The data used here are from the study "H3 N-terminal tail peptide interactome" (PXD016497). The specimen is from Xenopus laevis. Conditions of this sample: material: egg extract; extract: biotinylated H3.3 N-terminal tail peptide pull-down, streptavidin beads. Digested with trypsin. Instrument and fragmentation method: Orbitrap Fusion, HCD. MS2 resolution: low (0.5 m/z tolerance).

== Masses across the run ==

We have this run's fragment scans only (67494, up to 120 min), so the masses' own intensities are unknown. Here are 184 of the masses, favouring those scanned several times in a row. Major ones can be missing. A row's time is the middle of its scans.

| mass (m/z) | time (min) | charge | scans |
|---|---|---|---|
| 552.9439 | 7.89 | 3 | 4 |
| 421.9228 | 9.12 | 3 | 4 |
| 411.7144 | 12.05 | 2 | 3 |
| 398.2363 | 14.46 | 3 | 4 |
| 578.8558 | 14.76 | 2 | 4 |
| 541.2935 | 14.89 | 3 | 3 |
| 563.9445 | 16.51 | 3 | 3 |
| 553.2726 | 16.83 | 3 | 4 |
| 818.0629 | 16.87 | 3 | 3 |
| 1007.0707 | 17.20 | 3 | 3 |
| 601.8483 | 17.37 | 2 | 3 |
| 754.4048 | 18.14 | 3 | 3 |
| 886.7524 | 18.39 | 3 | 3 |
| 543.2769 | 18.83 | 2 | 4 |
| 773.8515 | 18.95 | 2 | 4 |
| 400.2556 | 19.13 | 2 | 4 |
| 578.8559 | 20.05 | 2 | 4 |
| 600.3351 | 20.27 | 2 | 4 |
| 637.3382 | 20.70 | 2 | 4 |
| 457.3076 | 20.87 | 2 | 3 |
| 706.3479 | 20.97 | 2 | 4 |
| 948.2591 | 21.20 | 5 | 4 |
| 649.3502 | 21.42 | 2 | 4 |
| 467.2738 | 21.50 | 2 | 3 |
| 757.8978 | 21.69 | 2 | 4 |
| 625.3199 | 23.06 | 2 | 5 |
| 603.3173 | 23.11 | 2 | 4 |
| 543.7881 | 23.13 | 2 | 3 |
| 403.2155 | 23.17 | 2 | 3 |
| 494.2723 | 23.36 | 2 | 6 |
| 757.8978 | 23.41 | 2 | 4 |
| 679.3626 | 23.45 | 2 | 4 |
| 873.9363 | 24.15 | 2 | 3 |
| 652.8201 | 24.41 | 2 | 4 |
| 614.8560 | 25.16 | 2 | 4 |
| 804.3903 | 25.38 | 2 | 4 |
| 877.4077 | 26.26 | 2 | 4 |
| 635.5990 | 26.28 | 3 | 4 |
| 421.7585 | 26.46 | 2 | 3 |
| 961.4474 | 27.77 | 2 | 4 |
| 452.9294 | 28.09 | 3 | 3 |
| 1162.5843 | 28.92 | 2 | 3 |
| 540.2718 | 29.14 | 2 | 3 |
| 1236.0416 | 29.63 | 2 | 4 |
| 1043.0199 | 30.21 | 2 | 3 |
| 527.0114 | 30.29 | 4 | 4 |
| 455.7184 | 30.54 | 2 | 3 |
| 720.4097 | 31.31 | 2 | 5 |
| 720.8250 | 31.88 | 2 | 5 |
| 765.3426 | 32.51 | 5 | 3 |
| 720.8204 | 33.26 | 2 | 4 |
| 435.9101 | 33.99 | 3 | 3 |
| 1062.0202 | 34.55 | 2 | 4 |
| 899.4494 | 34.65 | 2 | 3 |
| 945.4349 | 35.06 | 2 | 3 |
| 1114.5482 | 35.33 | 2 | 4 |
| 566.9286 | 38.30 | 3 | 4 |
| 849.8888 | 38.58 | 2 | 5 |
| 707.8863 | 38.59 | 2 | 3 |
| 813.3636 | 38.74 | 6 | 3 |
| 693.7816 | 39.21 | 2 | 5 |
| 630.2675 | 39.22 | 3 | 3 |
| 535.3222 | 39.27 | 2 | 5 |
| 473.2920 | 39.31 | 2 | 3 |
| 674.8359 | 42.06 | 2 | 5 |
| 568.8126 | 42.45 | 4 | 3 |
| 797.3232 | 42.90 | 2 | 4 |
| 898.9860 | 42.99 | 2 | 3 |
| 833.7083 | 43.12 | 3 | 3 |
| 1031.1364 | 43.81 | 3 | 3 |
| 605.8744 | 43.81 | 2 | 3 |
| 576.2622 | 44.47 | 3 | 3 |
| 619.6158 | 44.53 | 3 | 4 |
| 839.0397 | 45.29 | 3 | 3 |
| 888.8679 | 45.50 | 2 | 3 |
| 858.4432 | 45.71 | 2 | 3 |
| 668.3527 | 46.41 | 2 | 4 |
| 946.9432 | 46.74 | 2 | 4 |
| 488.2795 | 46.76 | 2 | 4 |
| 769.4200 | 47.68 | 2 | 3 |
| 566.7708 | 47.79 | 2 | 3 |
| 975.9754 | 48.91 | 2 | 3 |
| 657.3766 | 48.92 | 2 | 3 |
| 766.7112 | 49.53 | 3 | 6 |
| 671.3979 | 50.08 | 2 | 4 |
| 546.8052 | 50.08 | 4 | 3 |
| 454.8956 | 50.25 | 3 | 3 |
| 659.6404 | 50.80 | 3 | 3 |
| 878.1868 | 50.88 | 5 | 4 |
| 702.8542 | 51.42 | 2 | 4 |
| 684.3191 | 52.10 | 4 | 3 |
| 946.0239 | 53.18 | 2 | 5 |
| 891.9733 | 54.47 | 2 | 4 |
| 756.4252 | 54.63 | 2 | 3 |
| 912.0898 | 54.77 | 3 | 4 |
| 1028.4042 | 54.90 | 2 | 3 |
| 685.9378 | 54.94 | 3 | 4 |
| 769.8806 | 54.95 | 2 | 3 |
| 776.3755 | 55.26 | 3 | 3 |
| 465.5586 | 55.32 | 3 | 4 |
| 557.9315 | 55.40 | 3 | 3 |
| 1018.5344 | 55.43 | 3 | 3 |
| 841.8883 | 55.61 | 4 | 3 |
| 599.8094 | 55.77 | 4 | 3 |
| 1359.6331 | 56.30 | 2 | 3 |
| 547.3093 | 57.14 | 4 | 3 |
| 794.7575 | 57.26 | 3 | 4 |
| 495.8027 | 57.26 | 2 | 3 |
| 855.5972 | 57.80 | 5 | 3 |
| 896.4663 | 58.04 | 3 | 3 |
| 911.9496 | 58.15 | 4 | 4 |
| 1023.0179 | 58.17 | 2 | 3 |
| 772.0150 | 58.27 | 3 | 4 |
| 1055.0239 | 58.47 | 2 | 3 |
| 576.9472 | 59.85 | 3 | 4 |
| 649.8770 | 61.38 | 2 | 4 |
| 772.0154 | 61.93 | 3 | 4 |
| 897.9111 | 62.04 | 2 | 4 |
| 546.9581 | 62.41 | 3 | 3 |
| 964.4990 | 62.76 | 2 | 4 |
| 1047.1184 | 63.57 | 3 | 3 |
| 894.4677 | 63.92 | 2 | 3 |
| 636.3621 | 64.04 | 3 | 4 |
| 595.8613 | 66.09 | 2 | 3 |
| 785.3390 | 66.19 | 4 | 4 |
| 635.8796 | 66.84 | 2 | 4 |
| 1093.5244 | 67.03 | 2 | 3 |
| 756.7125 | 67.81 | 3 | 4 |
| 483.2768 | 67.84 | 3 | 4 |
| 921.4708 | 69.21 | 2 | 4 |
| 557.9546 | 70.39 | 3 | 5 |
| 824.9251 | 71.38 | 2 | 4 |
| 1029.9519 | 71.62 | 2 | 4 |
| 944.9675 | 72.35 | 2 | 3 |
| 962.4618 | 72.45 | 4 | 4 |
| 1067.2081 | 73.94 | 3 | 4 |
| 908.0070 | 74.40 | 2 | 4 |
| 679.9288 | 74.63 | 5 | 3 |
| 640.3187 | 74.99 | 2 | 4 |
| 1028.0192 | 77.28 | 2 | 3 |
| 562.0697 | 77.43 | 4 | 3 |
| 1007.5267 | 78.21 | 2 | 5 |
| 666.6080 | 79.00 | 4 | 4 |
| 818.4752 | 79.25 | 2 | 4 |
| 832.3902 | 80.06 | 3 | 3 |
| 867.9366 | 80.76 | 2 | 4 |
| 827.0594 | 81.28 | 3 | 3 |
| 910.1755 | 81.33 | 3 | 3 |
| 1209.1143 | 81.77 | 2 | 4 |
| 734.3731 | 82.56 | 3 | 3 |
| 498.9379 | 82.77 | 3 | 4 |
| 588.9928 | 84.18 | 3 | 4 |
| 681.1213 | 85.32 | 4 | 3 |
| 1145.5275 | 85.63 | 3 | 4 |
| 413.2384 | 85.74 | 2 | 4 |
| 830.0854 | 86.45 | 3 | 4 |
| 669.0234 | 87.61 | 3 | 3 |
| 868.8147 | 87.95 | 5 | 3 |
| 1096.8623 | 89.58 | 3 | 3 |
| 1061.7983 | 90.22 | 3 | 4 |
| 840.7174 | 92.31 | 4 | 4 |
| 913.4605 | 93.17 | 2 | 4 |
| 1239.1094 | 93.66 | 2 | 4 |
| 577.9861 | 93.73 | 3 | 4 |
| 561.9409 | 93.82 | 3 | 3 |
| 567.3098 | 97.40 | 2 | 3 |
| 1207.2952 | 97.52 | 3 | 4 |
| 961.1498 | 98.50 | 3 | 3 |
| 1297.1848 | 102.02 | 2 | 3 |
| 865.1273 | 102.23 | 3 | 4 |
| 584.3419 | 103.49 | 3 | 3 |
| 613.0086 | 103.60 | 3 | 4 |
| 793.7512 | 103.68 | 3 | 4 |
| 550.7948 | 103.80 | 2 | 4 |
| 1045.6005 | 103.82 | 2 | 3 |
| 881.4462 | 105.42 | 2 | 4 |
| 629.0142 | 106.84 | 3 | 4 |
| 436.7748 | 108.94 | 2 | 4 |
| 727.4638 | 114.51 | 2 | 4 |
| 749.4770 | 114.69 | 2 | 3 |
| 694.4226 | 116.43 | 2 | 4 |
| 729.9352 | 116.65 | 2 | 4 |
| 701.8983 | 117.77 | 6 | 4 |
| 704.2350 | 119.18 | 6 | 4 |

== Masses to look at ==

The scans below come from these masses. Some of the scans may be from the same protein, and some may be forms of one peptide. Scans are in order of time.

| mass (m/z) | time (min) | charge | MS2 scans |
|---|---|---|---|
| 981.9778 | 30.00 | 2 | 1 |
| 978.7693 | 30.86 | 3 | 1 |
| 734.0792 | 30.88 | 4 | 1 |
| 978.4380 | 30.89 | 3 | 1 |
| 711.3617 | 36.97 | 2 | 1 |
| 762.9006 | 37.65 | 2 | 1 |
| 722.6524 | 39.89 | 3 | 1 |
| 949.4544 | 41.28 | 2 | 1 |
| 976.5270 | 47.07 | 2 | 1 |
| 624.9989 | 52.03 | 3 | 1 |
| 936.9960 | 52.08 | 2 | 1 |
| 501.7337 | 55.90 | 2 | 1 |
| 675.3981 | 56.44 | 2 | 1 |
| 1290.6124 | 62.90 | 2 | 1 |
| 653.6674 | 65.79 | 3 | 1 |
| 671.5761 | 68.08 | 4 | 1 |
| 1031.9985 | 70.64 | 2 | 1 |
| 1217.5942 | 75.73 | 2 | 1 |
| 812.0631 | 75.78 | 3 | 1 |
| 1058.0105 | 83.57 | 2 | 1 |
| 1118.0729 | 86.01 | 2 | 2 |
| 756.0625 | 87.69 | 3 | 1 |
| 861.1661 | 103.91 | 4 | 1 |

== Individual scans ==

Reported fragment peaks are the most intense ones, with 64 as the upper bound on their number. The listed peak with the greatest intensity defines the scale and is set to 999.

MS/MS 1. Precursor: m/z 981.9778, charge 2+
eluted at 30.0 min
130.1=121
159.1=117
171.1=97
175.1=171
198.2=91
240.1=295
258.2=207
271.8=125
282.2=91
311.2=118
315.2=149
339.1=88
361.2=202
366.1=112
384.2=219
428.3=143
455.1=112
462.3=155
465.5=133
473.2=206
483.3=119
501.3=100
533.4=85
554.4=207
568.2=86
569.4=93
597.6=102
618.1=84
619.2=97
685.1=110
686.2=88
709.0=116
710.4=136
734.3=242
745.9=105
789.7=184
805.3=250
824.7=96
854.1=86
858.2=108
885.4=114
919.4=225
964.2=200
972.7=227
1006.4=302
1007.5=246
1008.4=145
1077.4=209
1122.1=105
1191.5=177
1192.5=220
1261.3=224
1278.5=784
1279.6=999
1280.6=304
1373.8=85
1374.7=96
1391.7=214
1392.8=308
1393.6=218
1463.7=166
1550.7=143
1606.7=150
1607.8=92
Identified fragments:
ion	m/z
y1 +R	175.1
y3 +GE	361.2
y4 +T	462.3
y5 +A	533.4
y7 +SN	734.3
y8 +A	805.3
y9 +N	919.4
y10 +S	1006.4
y11 +A	1077.4
y12 +N	1191.5
y13 +S	1278.5
y14 +I	1391.7
y17 +GSA	1606.7
b2 +VA	171.1
b3 +S	258.2
b6 +VGS	501.3
b3-H2O	240.1
b4-H2O	339.1
b6-H2O	483.3
b7-H2O	554.4
a6	473.2
y10 13C	1007.5
y17 13C	1607.8
Hits:
  VASVGSAISNASNASNATGER - high

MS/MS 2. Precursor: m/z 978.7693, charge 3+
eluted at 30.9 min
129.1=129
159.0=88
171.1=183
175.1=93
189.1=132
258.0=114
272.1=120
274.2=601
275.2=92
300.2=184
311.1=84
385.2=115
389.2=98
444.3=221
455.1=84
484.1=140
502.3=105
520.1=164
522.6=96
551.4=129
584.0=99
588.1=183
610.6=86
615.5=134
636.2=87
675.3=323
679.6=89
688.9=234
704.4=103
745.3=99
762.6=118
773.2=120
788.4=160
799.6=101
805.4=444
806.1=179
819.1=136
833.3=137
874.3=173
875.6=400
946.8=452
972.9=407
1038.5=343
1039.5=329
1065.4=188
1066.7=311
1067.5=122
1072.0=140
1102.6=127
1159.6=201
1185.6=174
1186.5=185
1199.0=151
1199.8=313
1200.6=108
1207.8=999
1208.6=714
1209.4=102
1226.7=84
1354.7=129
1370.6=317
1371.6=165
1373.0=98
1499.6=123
Identified fragments:
ion	m/z
y1 +R	175.1
y2 +V	274.2
y3 +D	389.2
y5 +AQ	588.1
y6 +S	675.3
y7 +L	788.4
y8 +S	875.6
y9 +Y	1038.5
y10 +F	1185.6
y12 +GQ	1370.6
y13 +E	1499.6
y14 2+ +H	819.1
y18 2+	1066.7
y21 2+ +PGQ	1207.8
y21 3+	805.4
y24 2+ +ESD	1373.0
b2 +TS	189.1
b5 +ESD	520.1
b2-H2O	171.1
y20 3+ or b14-H2O 2+	773.2
y12 13C	1371.6
Hits:
  TSESDPGQHTEQHEGQFYSLSAQDVR isolated at M+1 - fairly high

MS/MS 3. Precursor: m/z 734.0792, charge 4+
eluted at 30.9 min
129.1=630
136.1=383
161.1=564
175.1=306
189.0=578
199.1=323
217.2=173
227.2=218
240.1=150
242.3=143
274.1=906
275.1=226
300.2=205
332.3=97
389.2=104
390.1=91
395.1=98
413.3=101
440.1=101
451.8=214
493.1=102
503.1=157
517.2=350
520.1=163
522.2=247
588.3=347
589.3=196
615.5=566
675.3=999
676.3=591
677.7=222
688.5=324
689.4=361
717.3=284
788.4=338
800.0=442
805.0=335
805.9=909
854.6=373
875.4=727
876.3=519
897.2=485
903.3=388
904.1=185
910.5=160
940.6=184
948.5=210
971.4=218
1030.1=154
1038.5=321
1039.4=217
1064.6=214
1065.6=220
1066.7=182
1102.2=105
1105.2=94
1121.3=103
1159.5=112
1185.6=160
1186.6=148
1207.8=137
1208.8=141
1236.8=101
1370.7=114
Identified fragments:
ion	m/z
y1 +R	175.1
y2 +V	274.1
y3 +D	389.2
y4 +Q	517.2
y5 +A	588.3
y6 +S	675.3
y7 +L	788.4
y8 +S	875.4
y9 +Y	1038.5
y10 +F	1185.6
y12 +GQ	1370.7
y20 2+	1159.5
y21 2+ +P	1207.8
b2 +TS	189.0
b5 +ESD	520.1
b14 3+	522.2
b17 2+ +GQF	948.5
b18 2+ +Y	1030.1
b22 2+	1208.8
b19-H2O 2+	1064.6
a2	161.1
Y immonium	136.1
y8 13C	876.3
y9 13C	1039.4
y10 13C	1186.6
Hits:
  TSESDPGQHTEQHEGQFYSLSAQDVR - high

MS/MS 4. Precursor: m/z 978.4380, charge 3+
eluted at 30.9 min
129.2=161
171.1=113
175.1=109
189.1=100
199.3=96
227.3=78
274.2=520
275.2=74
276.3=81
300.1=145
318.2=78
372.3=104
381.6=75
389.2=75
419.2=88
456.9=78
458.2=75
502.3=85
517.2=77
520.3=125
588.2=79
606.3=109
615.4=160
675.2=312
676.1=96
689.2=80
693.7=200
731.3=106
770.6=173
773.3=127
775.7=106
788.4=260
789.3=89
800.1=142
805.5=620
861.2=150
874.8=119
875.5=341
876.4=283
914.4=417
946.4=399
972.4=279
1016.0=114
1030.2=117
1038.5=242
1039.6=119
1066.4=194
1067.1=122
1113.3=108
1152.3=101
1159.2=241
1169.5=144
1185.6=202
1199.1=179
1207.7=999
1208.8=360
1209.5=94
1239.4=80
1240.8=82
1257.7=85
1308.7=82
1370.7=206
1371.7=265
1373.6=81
The same neutral mass as scan 3, in a different charge state and at about the same time. Recurring here: that scan's y6, y7, y8, y9, y10, y12, y20 2+ and y21 2+.
Identified fragments:
ion	m/z
y1 +R	175.1
y2 +V	274.2
y3 +D	389.2
y4 +Q	517.2
y5 +A	588.2
y6 +S	675.2
y7 +L	788.4
y8 +S	875.5
y9 +Y	1038.5
y10 +F	1185.6
y12 +GQ	1370.7
y18 2+	1066.4
y20 2+ +GQ	1159.2
y21 2+ +P	1207.7
y21 3+	805.5
y23 2+ +SD	1308.7
b2 +TS	189.1
b3 +E	318.2
b5 +SD	520.3
b11	1169.5
b16 2+	874.8
b18 2+ +FY	1030.2
b22 2+	1209.5
y3-NH3	372.3
b2-H2O	171.1
b3-H2O	300.1
y20 3+ or b14-H2O 2+	773.3
p-H2O 3+	972.4
y6 13C	676.1
y7 13C	789.3
y9 13C	1039.6
Hits:
  TSESDPGQHTEQHEGQFYSLSAQDVR - high

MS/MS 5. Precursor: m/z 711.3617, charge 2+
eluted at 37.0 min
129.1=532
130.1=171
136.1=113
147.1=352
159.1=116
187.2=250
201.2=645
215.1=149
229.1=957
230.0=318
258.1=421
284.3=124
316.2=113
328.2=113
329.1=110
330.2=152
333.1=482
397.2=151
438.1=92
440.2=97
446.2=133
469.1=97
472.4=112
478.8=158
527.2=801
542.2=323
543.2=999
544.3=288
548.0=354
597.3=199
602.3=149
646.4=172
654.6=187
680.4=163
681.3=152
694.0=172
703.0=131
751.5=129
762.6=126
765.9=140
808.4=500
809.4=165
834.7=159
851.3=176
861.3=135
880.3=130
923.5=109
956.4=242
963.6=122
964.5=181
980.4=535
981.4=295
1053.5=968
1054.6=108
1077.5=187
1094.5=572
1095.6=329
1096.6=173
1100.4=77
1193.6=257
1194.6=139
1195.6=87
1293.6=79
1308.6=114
Identified fragments:
ion	m/z
y1 +K	147.1
y2 +W	333.1
y3 +L	446.2
y4 +P	543.2
y5 +H	680.4
y6 +A	751.5
y7 +G	808.4
y8 +D	923.5
y9 +G	980.4
y10 +N	1094.5
y10 2+	548.0
y11 +V	1193.6
y12 +D	1308.6
b2 +ID	229.1
b3 +V	328.2
b9 2+	440.2
y1-H2O	129.1
y2-NH3	316.2
b9-H2O	861.3
a2	201.2
a9	851.3
y11 2+ or b6-NH3	597.3
W immonium	159.1
y4 13C	544.3
y7 13C	809.4
y9 13C	981.4
y10 13C	1095.6
y11 13C	1194.6
Hits:
  IDVNGDGAHPLWK - high

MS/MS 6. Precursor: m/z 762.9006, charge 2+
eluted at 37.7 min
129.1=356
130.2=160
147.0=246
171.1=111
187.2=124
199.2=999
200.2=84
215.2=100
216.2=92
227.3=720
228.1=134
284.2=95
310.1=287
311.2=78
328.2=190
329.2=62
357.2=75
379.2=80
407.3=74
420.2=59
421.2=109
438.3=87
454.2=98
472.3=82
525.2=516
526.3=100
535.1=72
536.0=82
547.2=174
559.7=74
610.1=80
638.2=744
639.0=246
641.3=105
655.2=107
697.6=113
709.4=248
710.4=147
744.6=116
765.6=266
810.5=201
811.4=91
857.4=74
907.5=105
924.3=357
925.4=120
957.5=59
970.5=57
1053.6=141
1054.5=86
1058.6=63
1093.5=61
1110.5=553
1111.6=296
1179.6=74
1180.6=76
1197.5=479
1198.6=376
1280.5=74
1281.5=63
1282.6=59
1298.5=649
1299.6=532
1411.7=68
Identified fragments:
ion	m/z
y1 +K	147.0
y3 +QY	438.3
y4 +S	525.2
y5 +L	638.2
y6 +A	709.4
y7 +T	810.5
y8 +N	924.3
y9 +E	1053.6
y10 +G	1110.5
y11 +S	1197.5
y12 +T	1298.5
y13 +L	1411.7
b2 +LL	227.3
b3 +T	328.2
b5 +SG	472.3
y1-H2O	129.1
y3-H2O	420.2
y3-NH3	421.2
y8-NH3	907.5
y10-NH3	1093.5
y11-H2O	1179.6
y11-NH3	1180.6
y12-H2O	1280.5
b5-H2O	454.2
a2	199.2
y2 or b3-H2O	310.1
y4 13C	526.3
y6 13C	710.4
y7 13C	811.4
y8 13C	925.4
y9 13C	1054.5
y10 13C	1111.6
y11 13C	1198.6
y12 13C	1299.6
Hits:
  LLTSGENTALSQYK - high

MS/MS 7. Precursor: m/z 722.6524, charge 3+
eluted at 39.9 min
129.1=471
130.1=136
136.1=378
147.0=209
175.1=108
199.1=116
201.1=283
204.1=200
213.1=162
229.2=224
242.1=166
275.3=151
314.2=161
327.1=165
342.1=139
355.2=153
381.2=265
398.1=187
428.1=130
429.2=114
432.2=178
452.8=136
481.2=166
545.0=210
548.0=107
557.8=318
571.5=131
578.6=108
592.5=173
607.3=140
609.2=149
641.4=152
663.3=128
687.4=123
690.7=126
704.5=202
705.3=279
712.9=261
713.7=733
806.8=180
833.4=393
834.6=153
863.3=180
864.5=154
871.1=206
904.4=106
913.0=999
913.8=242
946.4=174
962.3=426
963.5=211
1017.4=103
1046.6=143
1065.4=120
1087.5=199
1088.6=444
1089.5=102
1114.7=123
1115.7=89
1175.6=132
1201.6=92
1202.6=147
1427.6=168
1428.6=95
Identified fragments:
ion	m/z
y1 +K	147.0
y2 +G	204.1
y3 +A	275.3
y10	962.3
y11 +C	1065.4
y12 +H	1202.6
y14 +PQ	1427.6
y16 2+ +NA	806.8
y18 2+ +PD	913.0
y18 3+	609.2
b2 +(ac)-AD	229.2
b3 +I	342.1
y1-H2O	129.1
a2	201.1
a3	314.2
b18 2+ or b9-H2O	946.4
y10 13C	963.5
y14 13C	1428.6
Hits:
  (ac)-ADIPDNAPQHCPGTDSTEAGK - high

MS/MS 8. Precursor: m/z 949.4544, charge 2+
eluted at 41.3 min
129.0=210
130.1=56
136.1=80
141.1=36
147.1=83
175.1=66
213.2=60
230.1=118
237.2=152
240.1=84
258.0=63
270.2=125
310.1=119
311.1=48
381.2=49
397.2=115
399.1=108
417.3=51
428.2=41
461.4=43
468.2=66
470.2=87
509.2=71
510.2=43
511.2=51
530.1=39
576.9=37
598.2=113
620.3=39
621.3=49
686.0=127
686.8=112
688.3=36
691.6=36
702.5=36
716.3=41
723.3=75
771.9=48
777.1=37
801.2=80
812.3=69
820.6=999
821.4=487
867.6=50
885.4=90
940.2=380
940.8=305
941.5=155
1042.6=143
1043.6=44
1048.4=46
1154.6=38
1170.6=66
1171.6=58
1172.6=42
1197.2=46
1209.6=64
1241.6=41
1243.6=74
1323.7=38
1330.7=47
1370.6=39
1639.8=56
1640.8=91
Identified fragments:
ion	m/z
y1 +K	147.1
y2 +Y	310.1
y3 +S	397.2
y4 +A	468.2
y7 +DFA	801.2
y9 +IK	1042.6
y10 +Q	1170.6
y11 +A	1241.6
y11 2+	621.3
y12 +E	1370.6
y12 2+	686.0
y14 2+ +GD	771.9
y15 +P	1639.8
y15 2+	820.6
y16 2+ +E	885.4
b2 +QE	258.0
y1-H2O	129.0
b2-H2O	240.1
b5-H2O	509.2
a2	230.1
p-H2O 2+	940.2
p-NH3 2+	940.8
Y immonium	136.1
y9 13C	1043.6
y10 13C	1171.6
Hits:
  QEPGDEAQIKDFAASYK isolated at M+1 - high

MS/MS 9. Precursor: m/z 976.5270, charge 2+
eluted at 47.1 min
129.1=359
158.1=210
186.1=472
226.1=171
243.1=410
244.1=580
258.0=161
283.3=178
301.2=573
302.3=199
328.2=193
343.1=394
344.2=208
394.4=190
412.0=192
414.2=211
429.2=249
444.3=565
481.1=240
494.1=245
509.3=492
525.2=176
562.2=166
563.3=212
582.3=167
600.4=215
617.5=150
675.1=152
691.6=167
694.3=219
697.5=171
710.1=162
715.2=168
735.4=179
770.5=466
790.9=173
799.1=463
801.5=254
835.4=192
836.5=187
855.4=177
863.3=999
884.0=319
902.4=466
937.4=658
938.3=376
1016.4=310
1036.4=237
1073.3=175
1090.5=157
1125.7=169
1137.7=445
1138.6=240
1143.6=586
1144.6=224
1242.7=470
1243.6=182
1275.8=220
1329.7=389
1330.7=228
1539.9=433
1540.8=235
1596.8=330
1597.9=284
Identified fragments:
ion	m/z
y2 +PK	244.1
y4 +GK	429.2
y7 +DQE	801.5
y8 +T	902.4
y10 +QI	1143.6
y11 +V	1242.7
y12 +S	1329.7
y14 +PL	1539.9
y14 2+	770.5
y15 +G	1596.8
y15 2+	799.1
y17 2+ +GL	884.0
b2 +NA	186.1
b3 +G	243.1
b10	937.4
y1-H2O	129.1
y10-H2O	1125.7
y10-H2O 2+	563.3
a2	158.1
a4	328.2
b3-NH3 or y2-H2O	226.1
y16 2+ or b17 2+	855.4
b10 13C	938.3
y10 13C	1144.6
y11 13C	1243.6
y12 13C	1330.7
y14 13C	1540.8
y15 13C	1597.9
Hits:
  NAGLGPLSVQITDQEGKPK - high

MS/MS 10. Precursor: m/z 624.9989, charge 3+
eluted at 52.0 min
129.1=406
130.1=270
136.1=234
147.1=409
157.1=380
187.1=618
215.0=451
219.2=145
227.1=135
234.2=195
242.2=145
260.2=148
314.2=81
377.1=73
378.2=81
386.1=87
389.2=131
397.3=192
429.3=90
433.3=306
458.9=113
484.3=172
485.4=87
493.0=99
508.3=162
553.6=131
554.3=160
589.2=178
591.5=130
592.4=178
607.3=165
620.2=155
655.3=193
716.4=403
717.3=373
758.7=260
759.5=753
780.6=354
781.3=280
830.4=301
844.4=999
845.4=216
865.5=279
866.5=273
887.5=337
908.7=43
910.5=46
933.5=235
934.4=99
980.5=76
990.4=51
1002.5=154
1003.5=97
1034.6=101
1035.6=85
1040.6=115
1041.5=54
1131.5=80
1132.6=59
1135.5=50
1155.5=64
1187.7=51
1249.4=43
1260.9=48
Identified fragments:
ion	m/z
y1 +K	147.1
y2 +L	260.2
y4 +TF	508.3
y5 +F	655.3
y7 +PL	865.5
y7 2+	433.3
y8 +H	1002.5
y9 +E	1131.5
y9 3+	378.2
y13 2+	780.6
y14 2+ +V	830.4
y15 2+ +D	887.5
b2 +VD	215.0
b3 +V	314.2
y1-H2O	129.1
y2-H2O	242.2
y3-H2O	389.2
b9-H2O	990.4
a2	187.1
b10 2+ or y14 3+	553.6
y8 13C	1003.5
y9 13C	1132.6
Hits:
  VDVNGEKEHPLFTFLK - high

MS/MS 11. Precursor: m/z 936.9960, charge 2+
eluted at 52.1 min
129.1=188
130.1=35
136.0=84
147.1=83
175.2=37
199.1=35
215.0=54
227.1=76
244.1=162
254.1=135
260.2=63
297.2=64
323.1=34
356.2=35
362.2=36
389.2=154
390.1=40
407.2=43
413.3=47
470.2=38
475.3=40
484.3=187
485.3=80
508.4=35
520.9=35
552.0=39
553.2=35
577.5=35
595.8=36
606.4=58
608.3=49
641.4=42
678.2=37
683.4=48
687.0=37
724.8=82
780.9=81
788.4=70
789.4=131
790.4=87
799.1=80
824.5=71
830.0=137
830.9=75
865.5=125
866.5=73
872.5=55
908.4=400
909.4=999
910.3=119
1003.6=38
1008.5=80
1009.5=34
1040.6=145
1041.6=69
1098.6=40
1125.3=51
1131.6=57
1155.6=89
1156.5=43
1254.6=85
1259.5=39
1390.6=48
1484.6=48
Same neutral mass as scan 10, at another charge and at about the same time. The peaks in common include scan 10's b2, y1, y2, y4, y7, y9, y13 2+ and y14 2+.
Identified fragments:
ion	m/z
y1 +K	147.1
y2 +L	260.2
y3 +F	407.2
y4 +T	508.4
y7 +PLF	865.5
y9 +EH	1131.6
y13 2+	780.9
y14 2+ +V	830.0
b2 +VD	215.0
b9	1008.5
y1-H2O	129.1
y3-H2O	389.2
y3-H2O 13C	390.1
y7 13C	866.5
b9 13C	1009.5
Hits:
  VDVNGEKEHPLFTFLK - high

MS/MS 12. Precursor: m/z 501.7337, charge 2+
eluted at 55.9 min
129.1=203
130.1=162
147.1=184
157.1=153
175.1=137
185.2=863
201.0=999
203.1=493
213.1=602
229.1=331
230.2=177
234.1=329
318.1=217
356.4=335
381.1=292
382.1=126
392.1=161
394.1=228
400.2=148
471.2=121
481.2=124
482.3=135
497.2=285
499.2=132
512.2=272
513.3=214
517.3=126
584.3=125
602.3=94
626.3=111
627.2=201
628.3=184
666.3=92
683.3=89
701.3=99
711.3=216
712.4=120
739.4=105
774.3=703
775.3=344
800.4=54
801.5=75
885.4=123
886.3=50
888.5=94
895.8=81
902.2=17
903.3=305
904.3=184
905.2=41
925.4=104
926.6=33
Identified fragments:
ion	m/z
y1 +K	147.1
y2 +S	234.1
y3 +F	381.1
y4 +M	512.2
y5 +D	627.2
y6 +F	774.3
y7 +E	903.3
b2 +VE	229.1
y1-H2O	129.1
a2	201.0
y6 13C	775.3
y7 13C	904.3
Hits:
  VEFDMFSK - high

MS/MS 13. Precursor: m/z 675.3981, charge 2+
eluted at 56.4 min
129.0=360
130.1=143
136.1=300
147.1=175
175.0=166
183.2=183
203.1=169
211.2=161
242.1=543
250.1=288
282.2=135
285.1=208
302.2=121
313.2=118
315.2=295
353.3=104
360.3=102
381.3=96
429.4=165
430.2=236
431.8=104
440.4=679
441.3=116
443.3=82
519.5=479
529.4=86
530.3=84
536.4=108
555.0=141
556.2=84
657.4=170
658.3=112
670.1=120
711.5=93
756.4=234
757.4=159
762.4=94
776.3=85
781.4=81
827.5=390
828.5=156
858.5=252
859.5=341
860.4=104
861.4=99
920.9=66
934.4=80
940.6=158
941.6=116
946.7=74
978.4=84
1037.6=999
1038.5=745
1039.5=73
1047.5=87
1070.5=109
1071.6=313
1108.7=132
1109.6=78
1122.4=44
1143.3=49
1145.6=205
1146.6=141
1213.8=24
Identified fragments:
ion	m/z
y1 +R	175.0
y4 +TGP	430.2
y5 +V	529.4
y6 +Q	657.4
y7 +V	756.4
y8 +A	827.5
y9 +L	940.6
y10 +P	1037.6
y10 2+	519.5
y11 +A	1108.7
y11 2+	555.0
b2 +AG	129.0
b3 +I	242.1
b4 +A	313.2
a4	285.1
y8 13C	828.5
y9 13C	941.6
y10 13C	1038.5
y11 13C	1109.6
Hits:
  AGIAPLAVQVTGPR - high

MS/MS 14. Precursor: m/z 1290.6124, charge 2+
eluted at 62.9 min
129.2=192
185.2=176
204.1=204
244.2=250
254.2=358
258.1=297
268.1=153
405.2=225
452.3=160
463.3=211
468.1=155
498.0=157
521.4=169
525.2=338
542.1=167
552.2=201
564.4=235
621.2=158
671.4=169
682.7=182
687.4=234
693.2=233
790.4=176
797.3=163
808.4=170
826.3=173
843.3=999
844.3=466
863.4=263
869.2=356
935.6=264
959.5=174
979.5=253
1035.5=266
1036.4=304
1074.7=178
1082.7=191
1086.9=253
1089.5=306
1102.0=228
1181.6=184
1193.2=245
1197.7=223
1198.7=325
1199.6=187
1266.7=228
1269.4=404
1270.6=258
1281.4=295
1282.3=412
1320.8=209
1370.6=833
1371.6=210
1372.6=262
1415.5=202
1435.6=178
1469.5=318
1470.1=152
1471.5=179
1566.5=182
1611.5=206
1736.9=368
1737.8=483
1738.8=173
Identified fragments:
ion	m/z
y2 +GK	204.1
y5 +GTT	463.3
y6 +T	564.4
y7 +E	693.2
y9 +GL	863.4
y11 +GD	1035.5
y12 +Y	1198.7
y13 +A	1269.4
y14 +T	1370.6
y15 +V	1469.5
y18 +PGL	1736.9
y18 2+	869.2
b6	542.1
b7 +E	671.4
b9 +GD	843.3
y22-H2O 2+	1074.7
b3-H2O	268.1
b6-NH3	525.2
b9-NH3	826.3
b11-H2O	979.5
a3	258.1
a2 or y1-H2O	129.2
y12-NH3 or a13	1181.6
p-H2O 2+	1281.4
b9 13C	844.3
y12 13C	1199.6
y13 13C	1270.6
y14 13C	1371.6
y18 13C	1737.8
Hits:
  VGEAGQEGDPGLVTAYGDGLETGTTGK isolated at M+1 - high

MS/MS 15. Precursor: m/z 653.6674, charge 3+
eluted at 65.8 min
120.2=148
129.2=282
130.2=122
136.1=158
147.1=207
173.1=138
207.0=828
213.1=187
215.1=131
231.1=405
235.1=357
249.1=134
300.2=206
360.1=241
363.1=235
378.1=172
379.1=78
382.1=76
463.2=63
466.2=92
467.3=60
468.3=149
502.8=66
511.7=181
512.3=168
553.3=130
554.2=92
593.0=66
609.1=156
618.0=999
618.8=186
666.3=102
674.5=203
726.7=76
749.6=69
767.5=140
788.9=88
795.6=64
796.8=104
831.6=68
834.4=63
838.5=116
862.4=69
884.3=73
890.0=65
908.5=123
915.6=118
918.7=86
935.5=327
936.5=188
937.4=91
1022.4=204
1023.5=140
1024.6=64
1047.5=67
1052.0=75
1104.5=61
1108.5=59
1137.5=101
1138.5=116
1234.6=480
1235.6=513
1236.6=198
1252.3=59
Identified fragments:
ion	m/z
y1 +K	147.1
y3 +YR	466.2
y4 +S	553.3
y5 +L	666.3
y6 +T	767.5
y7 +A	838.5
y8 +P	935.5
y8 2+	468.3
y9 +S	1022.4
y9 2+	511.7
y10 +D	1137.5
y11 +P	1234.6
y11 2+	618.0
y12 2+ +I	674.5
b2 +SF	235.1
b3 +F	382.1
b6 2+ +TEI	363.1
y9-H2O 2+	502.8
a2	207.0
F immonium	120.2
Y immonium	136.1
y9 13C	1023.5
Hits:
  SFFTEIPDSPATLSYRK - high

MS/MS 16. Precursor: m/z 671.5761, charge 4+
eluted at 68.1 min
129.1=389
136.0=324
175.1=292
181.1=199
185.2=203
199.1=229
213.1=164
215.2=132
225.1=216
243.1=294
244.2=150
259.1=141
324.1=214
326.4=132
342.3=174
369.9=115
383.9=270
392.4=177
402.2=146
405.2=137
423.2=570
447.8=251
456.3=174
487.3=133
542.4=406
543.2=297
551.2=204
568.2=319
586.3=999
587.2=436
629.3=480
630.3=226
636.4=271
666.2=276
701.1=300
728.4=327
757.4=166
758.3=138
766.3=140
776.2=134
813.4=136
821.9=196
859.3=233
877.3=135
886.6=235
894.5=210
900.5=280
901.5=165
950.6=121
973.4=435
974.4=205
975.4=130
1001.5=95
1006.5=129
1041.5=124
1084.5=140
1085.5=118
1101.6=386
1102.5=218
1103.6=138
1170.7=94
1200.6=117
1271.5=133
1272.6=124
Identified fragments:
ion	m/z
y1 +R	175.1
y4 +HTE	542.4
y5 +S	629.3
y6 +V	728.4
y7 +M	859.3
y8 +N	973.4
y8 2+	487.3
y9 +Q	1101.6
y9 2+	551.2
y10 +V	1200.6
y11 +A	1271.5
y11 2+	636.4
y12 2+ +E	701.1
y13 2+ +L	757.4
y14 2+ +E	821.9
y15 2+ +E	886.6
y16 2+ +Q	950.6
b2 +HS	225.1
b3 +V	324.1
b4 +V	423.2
b5 +Y	586.3
b6 2+ +P	342.3
b9 +TQE	1041.5
y9-NH3	1084.5
b5-H2O	568.2
b7-H2O	766.3
b8-H2O	894.5
y3 or b4-H2O	405.2
Y immonium	136.0
b5 13C	587.2
y5 13C	630.3
y8 13C	974.4
y9-NH3 13C	1085.5
y9 13C	1102.5
y11 13C	1272.6
Hits:
  HSVVYPTQEELEAVQNMVSHTER - high

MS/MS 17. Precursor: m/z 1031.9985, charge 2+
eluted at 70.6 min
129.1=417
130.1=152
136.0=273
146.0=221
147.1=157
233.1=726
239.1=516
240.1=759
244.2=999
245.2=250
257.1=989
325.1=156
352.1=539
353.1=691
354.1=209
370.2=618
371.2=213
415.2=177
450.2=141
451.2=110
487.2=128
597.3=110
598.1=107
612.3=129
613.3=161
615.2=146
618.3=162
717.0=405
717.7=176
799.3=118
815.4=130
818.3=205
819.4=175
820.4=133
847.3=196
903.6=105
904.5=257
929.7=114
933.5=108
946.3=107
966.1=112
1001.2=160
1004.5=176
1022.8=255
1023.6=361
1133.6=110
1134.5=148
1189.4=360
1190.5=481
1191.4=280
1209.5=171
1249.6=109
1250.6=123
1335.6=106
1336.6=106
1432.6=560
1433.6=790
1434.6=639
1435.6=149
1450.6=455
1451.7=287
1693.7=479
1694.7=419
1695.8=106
Identified fragments:
ion	m/z
y2 +PK	244.2
y4 +QD	487.2
y5 +M	618.3
y7 +SL	818.3
y10 +DSL	1133.6
y12 +SD	1335.6
y13 +P	1432.6
y13 2+	717.0
y15 2+ +PY	847.3
y16 2+ +L	903.6
b2 +QQ	257.1
b3 +L	370.2
y1-H2O	129.1
b2-H2O	239.1
b2-NH3	240.1
b3-H2O	352.1
b3-NH3	353.1
b4-NH3	450.2
b5-H2O	612.3
b5-NH3	613.3
p-H2O 2+	1022.8
Y immonium	136.0
b3-NH3 13C	354.1
b3 13C	371.2
y12 13C	1336.6
Hits:
  QQLPYPSDDSLSLMQDPK isolated at M+1 - high

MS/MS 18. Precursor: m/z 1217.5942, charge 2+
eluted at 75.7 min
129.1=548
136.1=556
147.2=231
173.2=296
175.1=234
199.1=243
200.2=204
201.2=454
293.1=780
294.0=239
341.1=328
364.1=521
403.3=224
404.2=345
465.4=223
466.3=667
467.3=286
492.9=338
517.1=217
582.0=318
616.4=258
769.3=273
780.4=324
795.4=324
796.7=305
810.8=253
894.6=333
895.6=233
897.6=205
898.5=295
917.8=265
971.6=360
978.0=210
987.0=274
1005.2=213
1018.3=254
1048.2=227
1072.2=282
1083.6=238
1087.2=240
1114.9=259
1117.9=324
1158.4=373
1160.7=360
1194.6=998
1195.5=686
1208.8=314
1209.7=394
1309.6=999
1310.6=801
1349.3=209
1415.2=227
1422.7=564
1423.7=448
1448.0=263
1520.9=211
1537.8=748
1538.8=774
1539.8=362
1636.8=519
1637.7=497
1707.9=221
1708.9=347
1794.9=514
Identified fragments:
ion	m/z
y1 +R	175.1
y3 +KY	466.3
y6 +SLE	795.4
y7 +V	894.6
y10 +GNE	1194.6
y11 +D	1309.6
y12 +I	1422.7
y13 +D	1537.8
y13 2+	769.3
y14 +V	1636.8
y15 +A	1707.9
y16 +S	1794.9
y17 2+ +F	971.6
b2 +SI	201.2
b3 +Y	364.1
b7-H2O	780.4
a2	173.2
p-H2O 2+	1208.8
Y immonium	136.1
y3 13C	467.3
y7 13C	895.6
y10 13C	1195.5
y11 13C	1310.6
y12 13C	1423.7
y13 13C	1538.8
y14 13C	1637.7
Hits:
  SIYEFSAVDIDGNEVSLEKYR - high

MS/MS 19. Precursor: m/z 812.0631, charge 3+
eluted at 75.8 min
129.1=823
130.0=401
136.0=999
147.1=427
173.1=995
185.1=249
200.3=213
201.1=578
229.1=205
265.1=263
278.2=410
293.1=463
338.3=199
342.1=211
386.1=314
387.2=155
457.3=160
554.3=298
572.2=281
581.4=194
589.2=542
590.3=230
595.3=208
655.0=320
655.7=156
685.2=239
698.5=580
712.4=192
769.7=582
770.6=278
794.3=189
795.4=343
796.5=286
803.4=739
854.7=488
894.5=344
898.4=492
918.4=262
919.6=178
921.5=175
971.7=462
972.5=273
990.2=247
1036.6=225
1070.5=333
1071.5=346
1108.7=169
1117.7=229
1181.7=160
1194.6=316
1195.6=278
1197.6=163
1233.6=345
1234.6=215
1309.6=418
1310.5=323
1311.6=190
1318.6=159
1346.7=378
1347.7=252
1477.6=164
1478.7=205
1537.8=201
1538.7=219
The same neutral mass as scan 18, in a different charge state and at about the same time. The peaks in common include scan 18's b2, y6, y7, y10, y11, y13, y13 2+ and y17 2+.
Identified fragments:
ion	m/z
y4	595.3
y6 +SL	795.4
y7 +V	894.5
y10 +GNE	1194.6
y11 +D	1309.6
y13 +DI	1537.8
y13 2+	769.7
y15 2+ +AV	854.7
y16 2+ +S	898.4
y17 2+ +F	971.7
y19 2+ +YE	1117.7
b2 +SI	201.1
y19-H2O 2+	1108.7
b10-H2O 2+	554.3
a2	173.1
Y immonium	136.0
y10 13C	1195.6
y11 13C	1310.5
y13 13C	1538.7
Hits:
  SIYEFSAVDIDGNEVSLEKYR - high

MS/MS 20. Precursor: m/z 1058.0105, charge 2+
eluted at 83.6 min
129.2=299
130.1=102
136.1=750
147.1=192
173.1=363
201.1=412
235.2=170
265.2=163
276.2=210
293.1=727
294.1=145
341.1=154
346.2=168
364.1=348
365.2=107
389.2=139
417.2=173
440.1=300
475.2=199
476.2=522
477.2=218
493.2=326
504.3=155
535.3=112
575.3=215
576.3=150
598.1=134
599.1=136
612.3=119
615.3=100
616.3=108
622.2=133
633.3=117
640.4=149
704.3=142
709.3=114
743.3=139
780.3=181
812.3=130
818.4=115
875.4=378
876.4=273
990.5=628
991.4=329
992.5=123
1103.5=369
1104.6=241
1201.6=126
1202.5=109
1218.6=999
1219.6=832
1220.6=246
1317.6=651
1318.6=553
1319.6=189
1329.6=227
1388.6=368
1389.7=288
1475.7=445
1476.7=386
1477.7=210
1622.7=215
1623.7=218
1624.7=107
Relative to scan 19, this peptide measures about 319.16 Da lighter. The peaks in common include that scan's b2. Shifted by that mass: scan 19's y4 to 276.2 (y2 here), y6 to 476.2 (y4 here), y7 to 575.3 (y5 here), y10 to 875.4 (y8 here), y11 to 990.5 (y9 here).
Identified fragments:
ion	m/z
y1 +K	147.1
y2 +E	276.2
y3 +L	389.2
y4 +S	476.2
y5 +V	575.3
y6 +E	704.3
y7 +N	818.4
y8 +G	875.4
y9 +D	990.5
y10 +I	1103.5
y11 +D	1218.6
y12 +V	1317.6
y13 +A	1388.6
y14 +S	1475.7
b2 +SI	201.1
b3 +Y	364.1
b4 +E	493.2
b5 +F	640.4
y11-NH3	1201.6
b3-H2O	346.2
b4-H2O	475.2
b5-H2O	622.2
b6-H2O	709.3
b7-H2O	780.3
a2	173.1
a5	612.3
b15-NH3 or y15	1622.7
Y immonium	136.1
b3 13C	365.2
y4 13C	477.2
y9 13C	991.4
y10 13C	1104.6
y11-NH3 13C	1202.5
y11 13C	1219.6
y12 13C	1318.6
y13 13C	1389.7
y14 13C	1476.7
Hits:
  SIYEFSAVDIDGNEVSLEK - high

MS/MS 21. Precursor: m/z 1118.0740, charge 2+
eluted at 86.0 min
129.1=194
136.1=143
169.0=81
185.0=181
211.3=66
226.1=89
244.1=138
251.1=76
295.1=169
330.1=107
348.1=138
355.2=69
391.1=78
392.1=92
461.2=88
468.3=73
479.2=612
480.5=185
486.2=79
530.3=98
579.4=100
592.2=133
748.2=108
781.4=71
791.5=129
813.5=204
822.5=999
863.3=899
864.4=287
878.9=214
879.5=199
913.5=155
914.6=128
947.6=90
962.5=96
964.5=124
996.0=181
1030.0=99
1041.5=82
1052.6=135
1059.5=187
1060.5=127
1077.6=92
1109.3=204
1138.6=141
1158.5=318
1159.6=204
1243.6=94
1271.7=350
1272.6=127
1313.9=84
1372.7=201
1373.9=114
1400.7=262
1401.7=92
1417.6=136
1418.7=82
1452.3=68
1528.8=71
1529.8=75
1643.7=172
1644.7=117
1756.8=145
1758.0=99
Identified fragments:
ion	m/z
y2 +YL	295.1
y4 +PS	479.2
y5 +L	592.2
y8 +EKD	964.5
y9 +I	1077.6
y12 +PVV	1372.7
b3 +RFS	391.1
b6 +PME	748.2
b7 +D	863.3
b9 +PV	1059.5
b10 +V	1158.5
b11 +I	1271.7
b12 +E	1400.7
b13 +K	1528.8
b14 +D	1643.7
b14 2+	822.5
b15 +L	1756.8
b18 2+ +PSY	1052.6
y4-H2O	461.2
b9-H2O	1041.5
a1	129.1
a11	1243.6
b9 2+ or y9-H2O 2+	530.3
p-H2O 2+	1109.3
Y immonium	136.1
b7 13C	864.4
b11 13C	1272.6
y12 13C	1373.9
b12 13C	1401.7
b13 13C	1529.8
b14 13C	1644.7
Hits:
  RFSPMEDPVVIEKDLPSYL - high

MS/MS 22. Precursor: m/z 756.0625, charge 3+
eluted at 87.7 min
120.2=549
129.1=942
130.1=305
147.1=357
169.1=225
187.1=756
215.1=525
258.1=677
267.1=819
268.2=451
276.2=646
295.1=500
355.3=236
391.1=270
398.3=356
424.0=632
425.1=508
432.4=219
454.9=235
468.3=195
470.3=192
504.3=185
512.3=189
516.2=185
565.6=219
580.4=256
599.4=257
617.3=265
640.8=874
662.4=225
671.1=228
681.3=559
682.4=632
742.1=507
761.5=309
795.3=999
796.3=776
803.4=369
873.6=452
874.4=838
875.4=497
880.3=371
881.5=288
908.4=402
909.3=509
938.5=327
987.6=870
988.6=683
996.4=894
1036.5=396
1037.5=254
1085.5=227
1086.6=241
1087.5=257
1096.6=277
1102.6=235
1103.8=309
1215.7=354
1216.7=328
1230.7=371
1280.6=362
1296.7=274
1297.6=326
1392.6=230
Identified fragments:
ion	m/z
y1 +K	147.1
y2 +E	276.2
y3 +D	391.1
y4 +L	504.3
y5 +L	617.3
y7 +EK	874.4
y8 +I	987.6
y9 +D	1102.6
y10 +Q	1230.7
b5	681.3
b6 +N	795.3
b6 2+	398.3
b7 +I	908.4
b7 2+	454.9
b8 +Q	1036.5
b11 +QDI	1392.6
b12 2+ +E	761.5
b15 2+ +KLL	938.5
b16 2+ +D	996.4
y5-H2O	599.4
y9-NH3	1085.5
b4-H2O	516.2
a1	129.1
F immonium	120.2
y7 13C	875.4
y8 13C	988.6
b8 13C	1037.5
Hits:
  RFETFNIQQDIEKLLDEK - high

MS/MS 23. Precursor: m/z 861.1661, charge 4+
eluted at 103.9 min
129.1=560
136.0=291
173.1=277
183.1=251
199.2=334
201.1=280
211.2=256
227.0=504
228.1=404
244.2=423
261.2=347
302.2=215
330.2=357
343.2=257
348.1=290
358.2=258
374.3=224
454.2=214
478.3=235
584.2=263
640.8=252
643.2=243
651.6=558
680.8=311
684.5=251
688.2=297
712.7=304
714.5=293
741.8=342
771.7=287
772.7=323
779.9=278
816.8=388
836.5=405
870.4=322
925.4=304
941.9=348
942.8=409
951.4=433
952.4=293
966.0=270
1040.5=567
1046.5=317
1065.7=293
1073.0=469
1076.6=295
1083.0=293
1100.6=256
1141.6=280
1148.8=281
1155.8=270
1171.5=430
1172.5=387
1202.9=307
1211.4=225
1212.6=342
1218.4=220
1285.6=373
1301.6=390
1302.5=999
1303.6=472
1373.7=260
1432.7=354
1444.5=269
Identified fragments:
ion	m/z
y2 +NK	261.2
y3 +L	374.3
y8	925.4
y9 +D	1040.5
y10 +M	1171.5
y11 2+ +L	643.2
b3 +IND	343.2
b11	1212.6
b15 2+	836.5
y1-H2O	129.1
b2-NH3	211.2
b4-NH3	454.2
y10 13C	1172.5
Hits:
  INDQFAGNSHQDSQELLLFLMDGLHEDLNK - fairly high

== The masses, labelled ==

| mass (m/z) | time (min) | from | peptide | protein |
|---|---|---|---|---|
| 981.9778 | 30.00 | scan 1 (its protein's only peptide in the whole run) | VASVGSAISNASNASNATGER | mib1.S (rests on one peptide) |
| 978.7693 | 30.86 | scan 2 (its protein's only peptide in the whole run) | TSESDPGQHTEQHEGQFYSLSAQDVR isolated at M+1 | dap3.L (rests on one peptide) |
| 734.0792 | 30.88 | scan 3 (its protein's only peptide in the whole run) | TSESDPGQHTEQHEGQFYSLSAQDVR | dap3.L (rests on one peptide) |
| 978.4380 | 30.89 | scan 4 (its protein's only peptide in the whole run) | TSESDPGQHTEQHEGQFYSLSAQDVR | dap3.L (rests on one peptide) |
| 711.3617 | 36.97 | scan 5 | IDVNGDGAHPLWK | gpx4.S |
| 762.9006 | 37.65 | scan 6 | LLTSGENTALSQYK | gpx1.L |
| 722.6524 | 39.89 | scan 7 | (ac)-ADIPDNAPQHCPGTDSTEAGK | nubp1-A |
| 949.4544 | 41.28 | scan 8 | QEPGDEAQIKDFAASYK isolated at M+1 | gpx4.S |
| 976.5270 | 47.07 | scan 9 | NAGLGPLSVQITDQEGKPK | flnb.L |
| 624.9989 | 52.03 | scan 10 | VDVNGEKEHPLFTFLK | gpx1.L |
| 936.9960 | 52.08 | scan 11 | VDVNGEKEHPLFTFLK | gpx1.L |
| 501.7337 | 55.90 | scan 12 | VEFDMFSK | gpx4.S |
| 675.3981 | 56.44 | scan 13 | AGIAPLAVQVTGPR | flnb.L |
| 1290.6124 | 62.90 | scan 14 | VGEAGQEGDPGLVTAYGDGLETGTTGK isolated at M+1 | flnb.L |
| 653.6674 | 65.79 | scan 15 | SFFTEIPDSPATLSYRK | nubp1-A |
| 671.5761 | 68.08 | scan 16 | HSVVYPTQEELEAVQNMVSHTER | ilf3-b (or a close relative) |
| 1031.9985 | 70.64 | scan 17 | QQLPYPSDDSLSLMQDPK isolated at M+1 | gpx1.L |
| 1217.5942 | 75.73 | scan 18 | SIYEFSAVDIDGNEVSLEKYR | gpx4.S |
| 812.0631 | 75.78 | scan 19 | SIYEFSAVDIDGNEVSLEKYR | gpx4.S |
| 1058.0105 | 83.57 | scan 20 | SIYEFSAVDIDGNEVSLEK | gpx4.S |
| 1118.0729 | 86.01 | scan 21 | RFSPMEDPVVIEKDLPSYL | a variant or close relative of gpx4.S |
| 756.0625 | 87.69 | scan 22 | RFETFNIQQDIEKLLDEK | gpx1.L |
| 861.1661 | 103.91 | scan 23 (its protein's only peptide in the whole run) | INDQFAGNSHQDSQELLLFLMDGLHEDLNK | usp8.S (rests on one peptide) |

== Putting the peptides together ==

- Scans 5, 8, 12, 18, 19, 20 and 21: 6 peptides of Glutathione peroxidase (gpx4.S, A0A8J0QEN5) or of its close relatives.
- Scans 6, 10, 11, 17 and 22: 4 peptides of Glutathione peroxidase (gpx1.L, A0A8J0Q3V1). These scans cover residues 27-40, 119-152 and 186-203 of its 205 residues.
- Scans 7 and 15: 2 peptides of Cytosolic Fe-S cluster assembly factor nubp1-A (nubp1-A, Q3KQF0). These scans cover residues 2-22 and 286-302 of its 315 residues.
- Scans 9, 13 and 14: 3 peptides of Filamin-B isoform X1 (flnb.L, A0A8J0TYC4). These scans cover residues 1451-1464, 1577-1595 and 2406-2432 of its 2633 residues.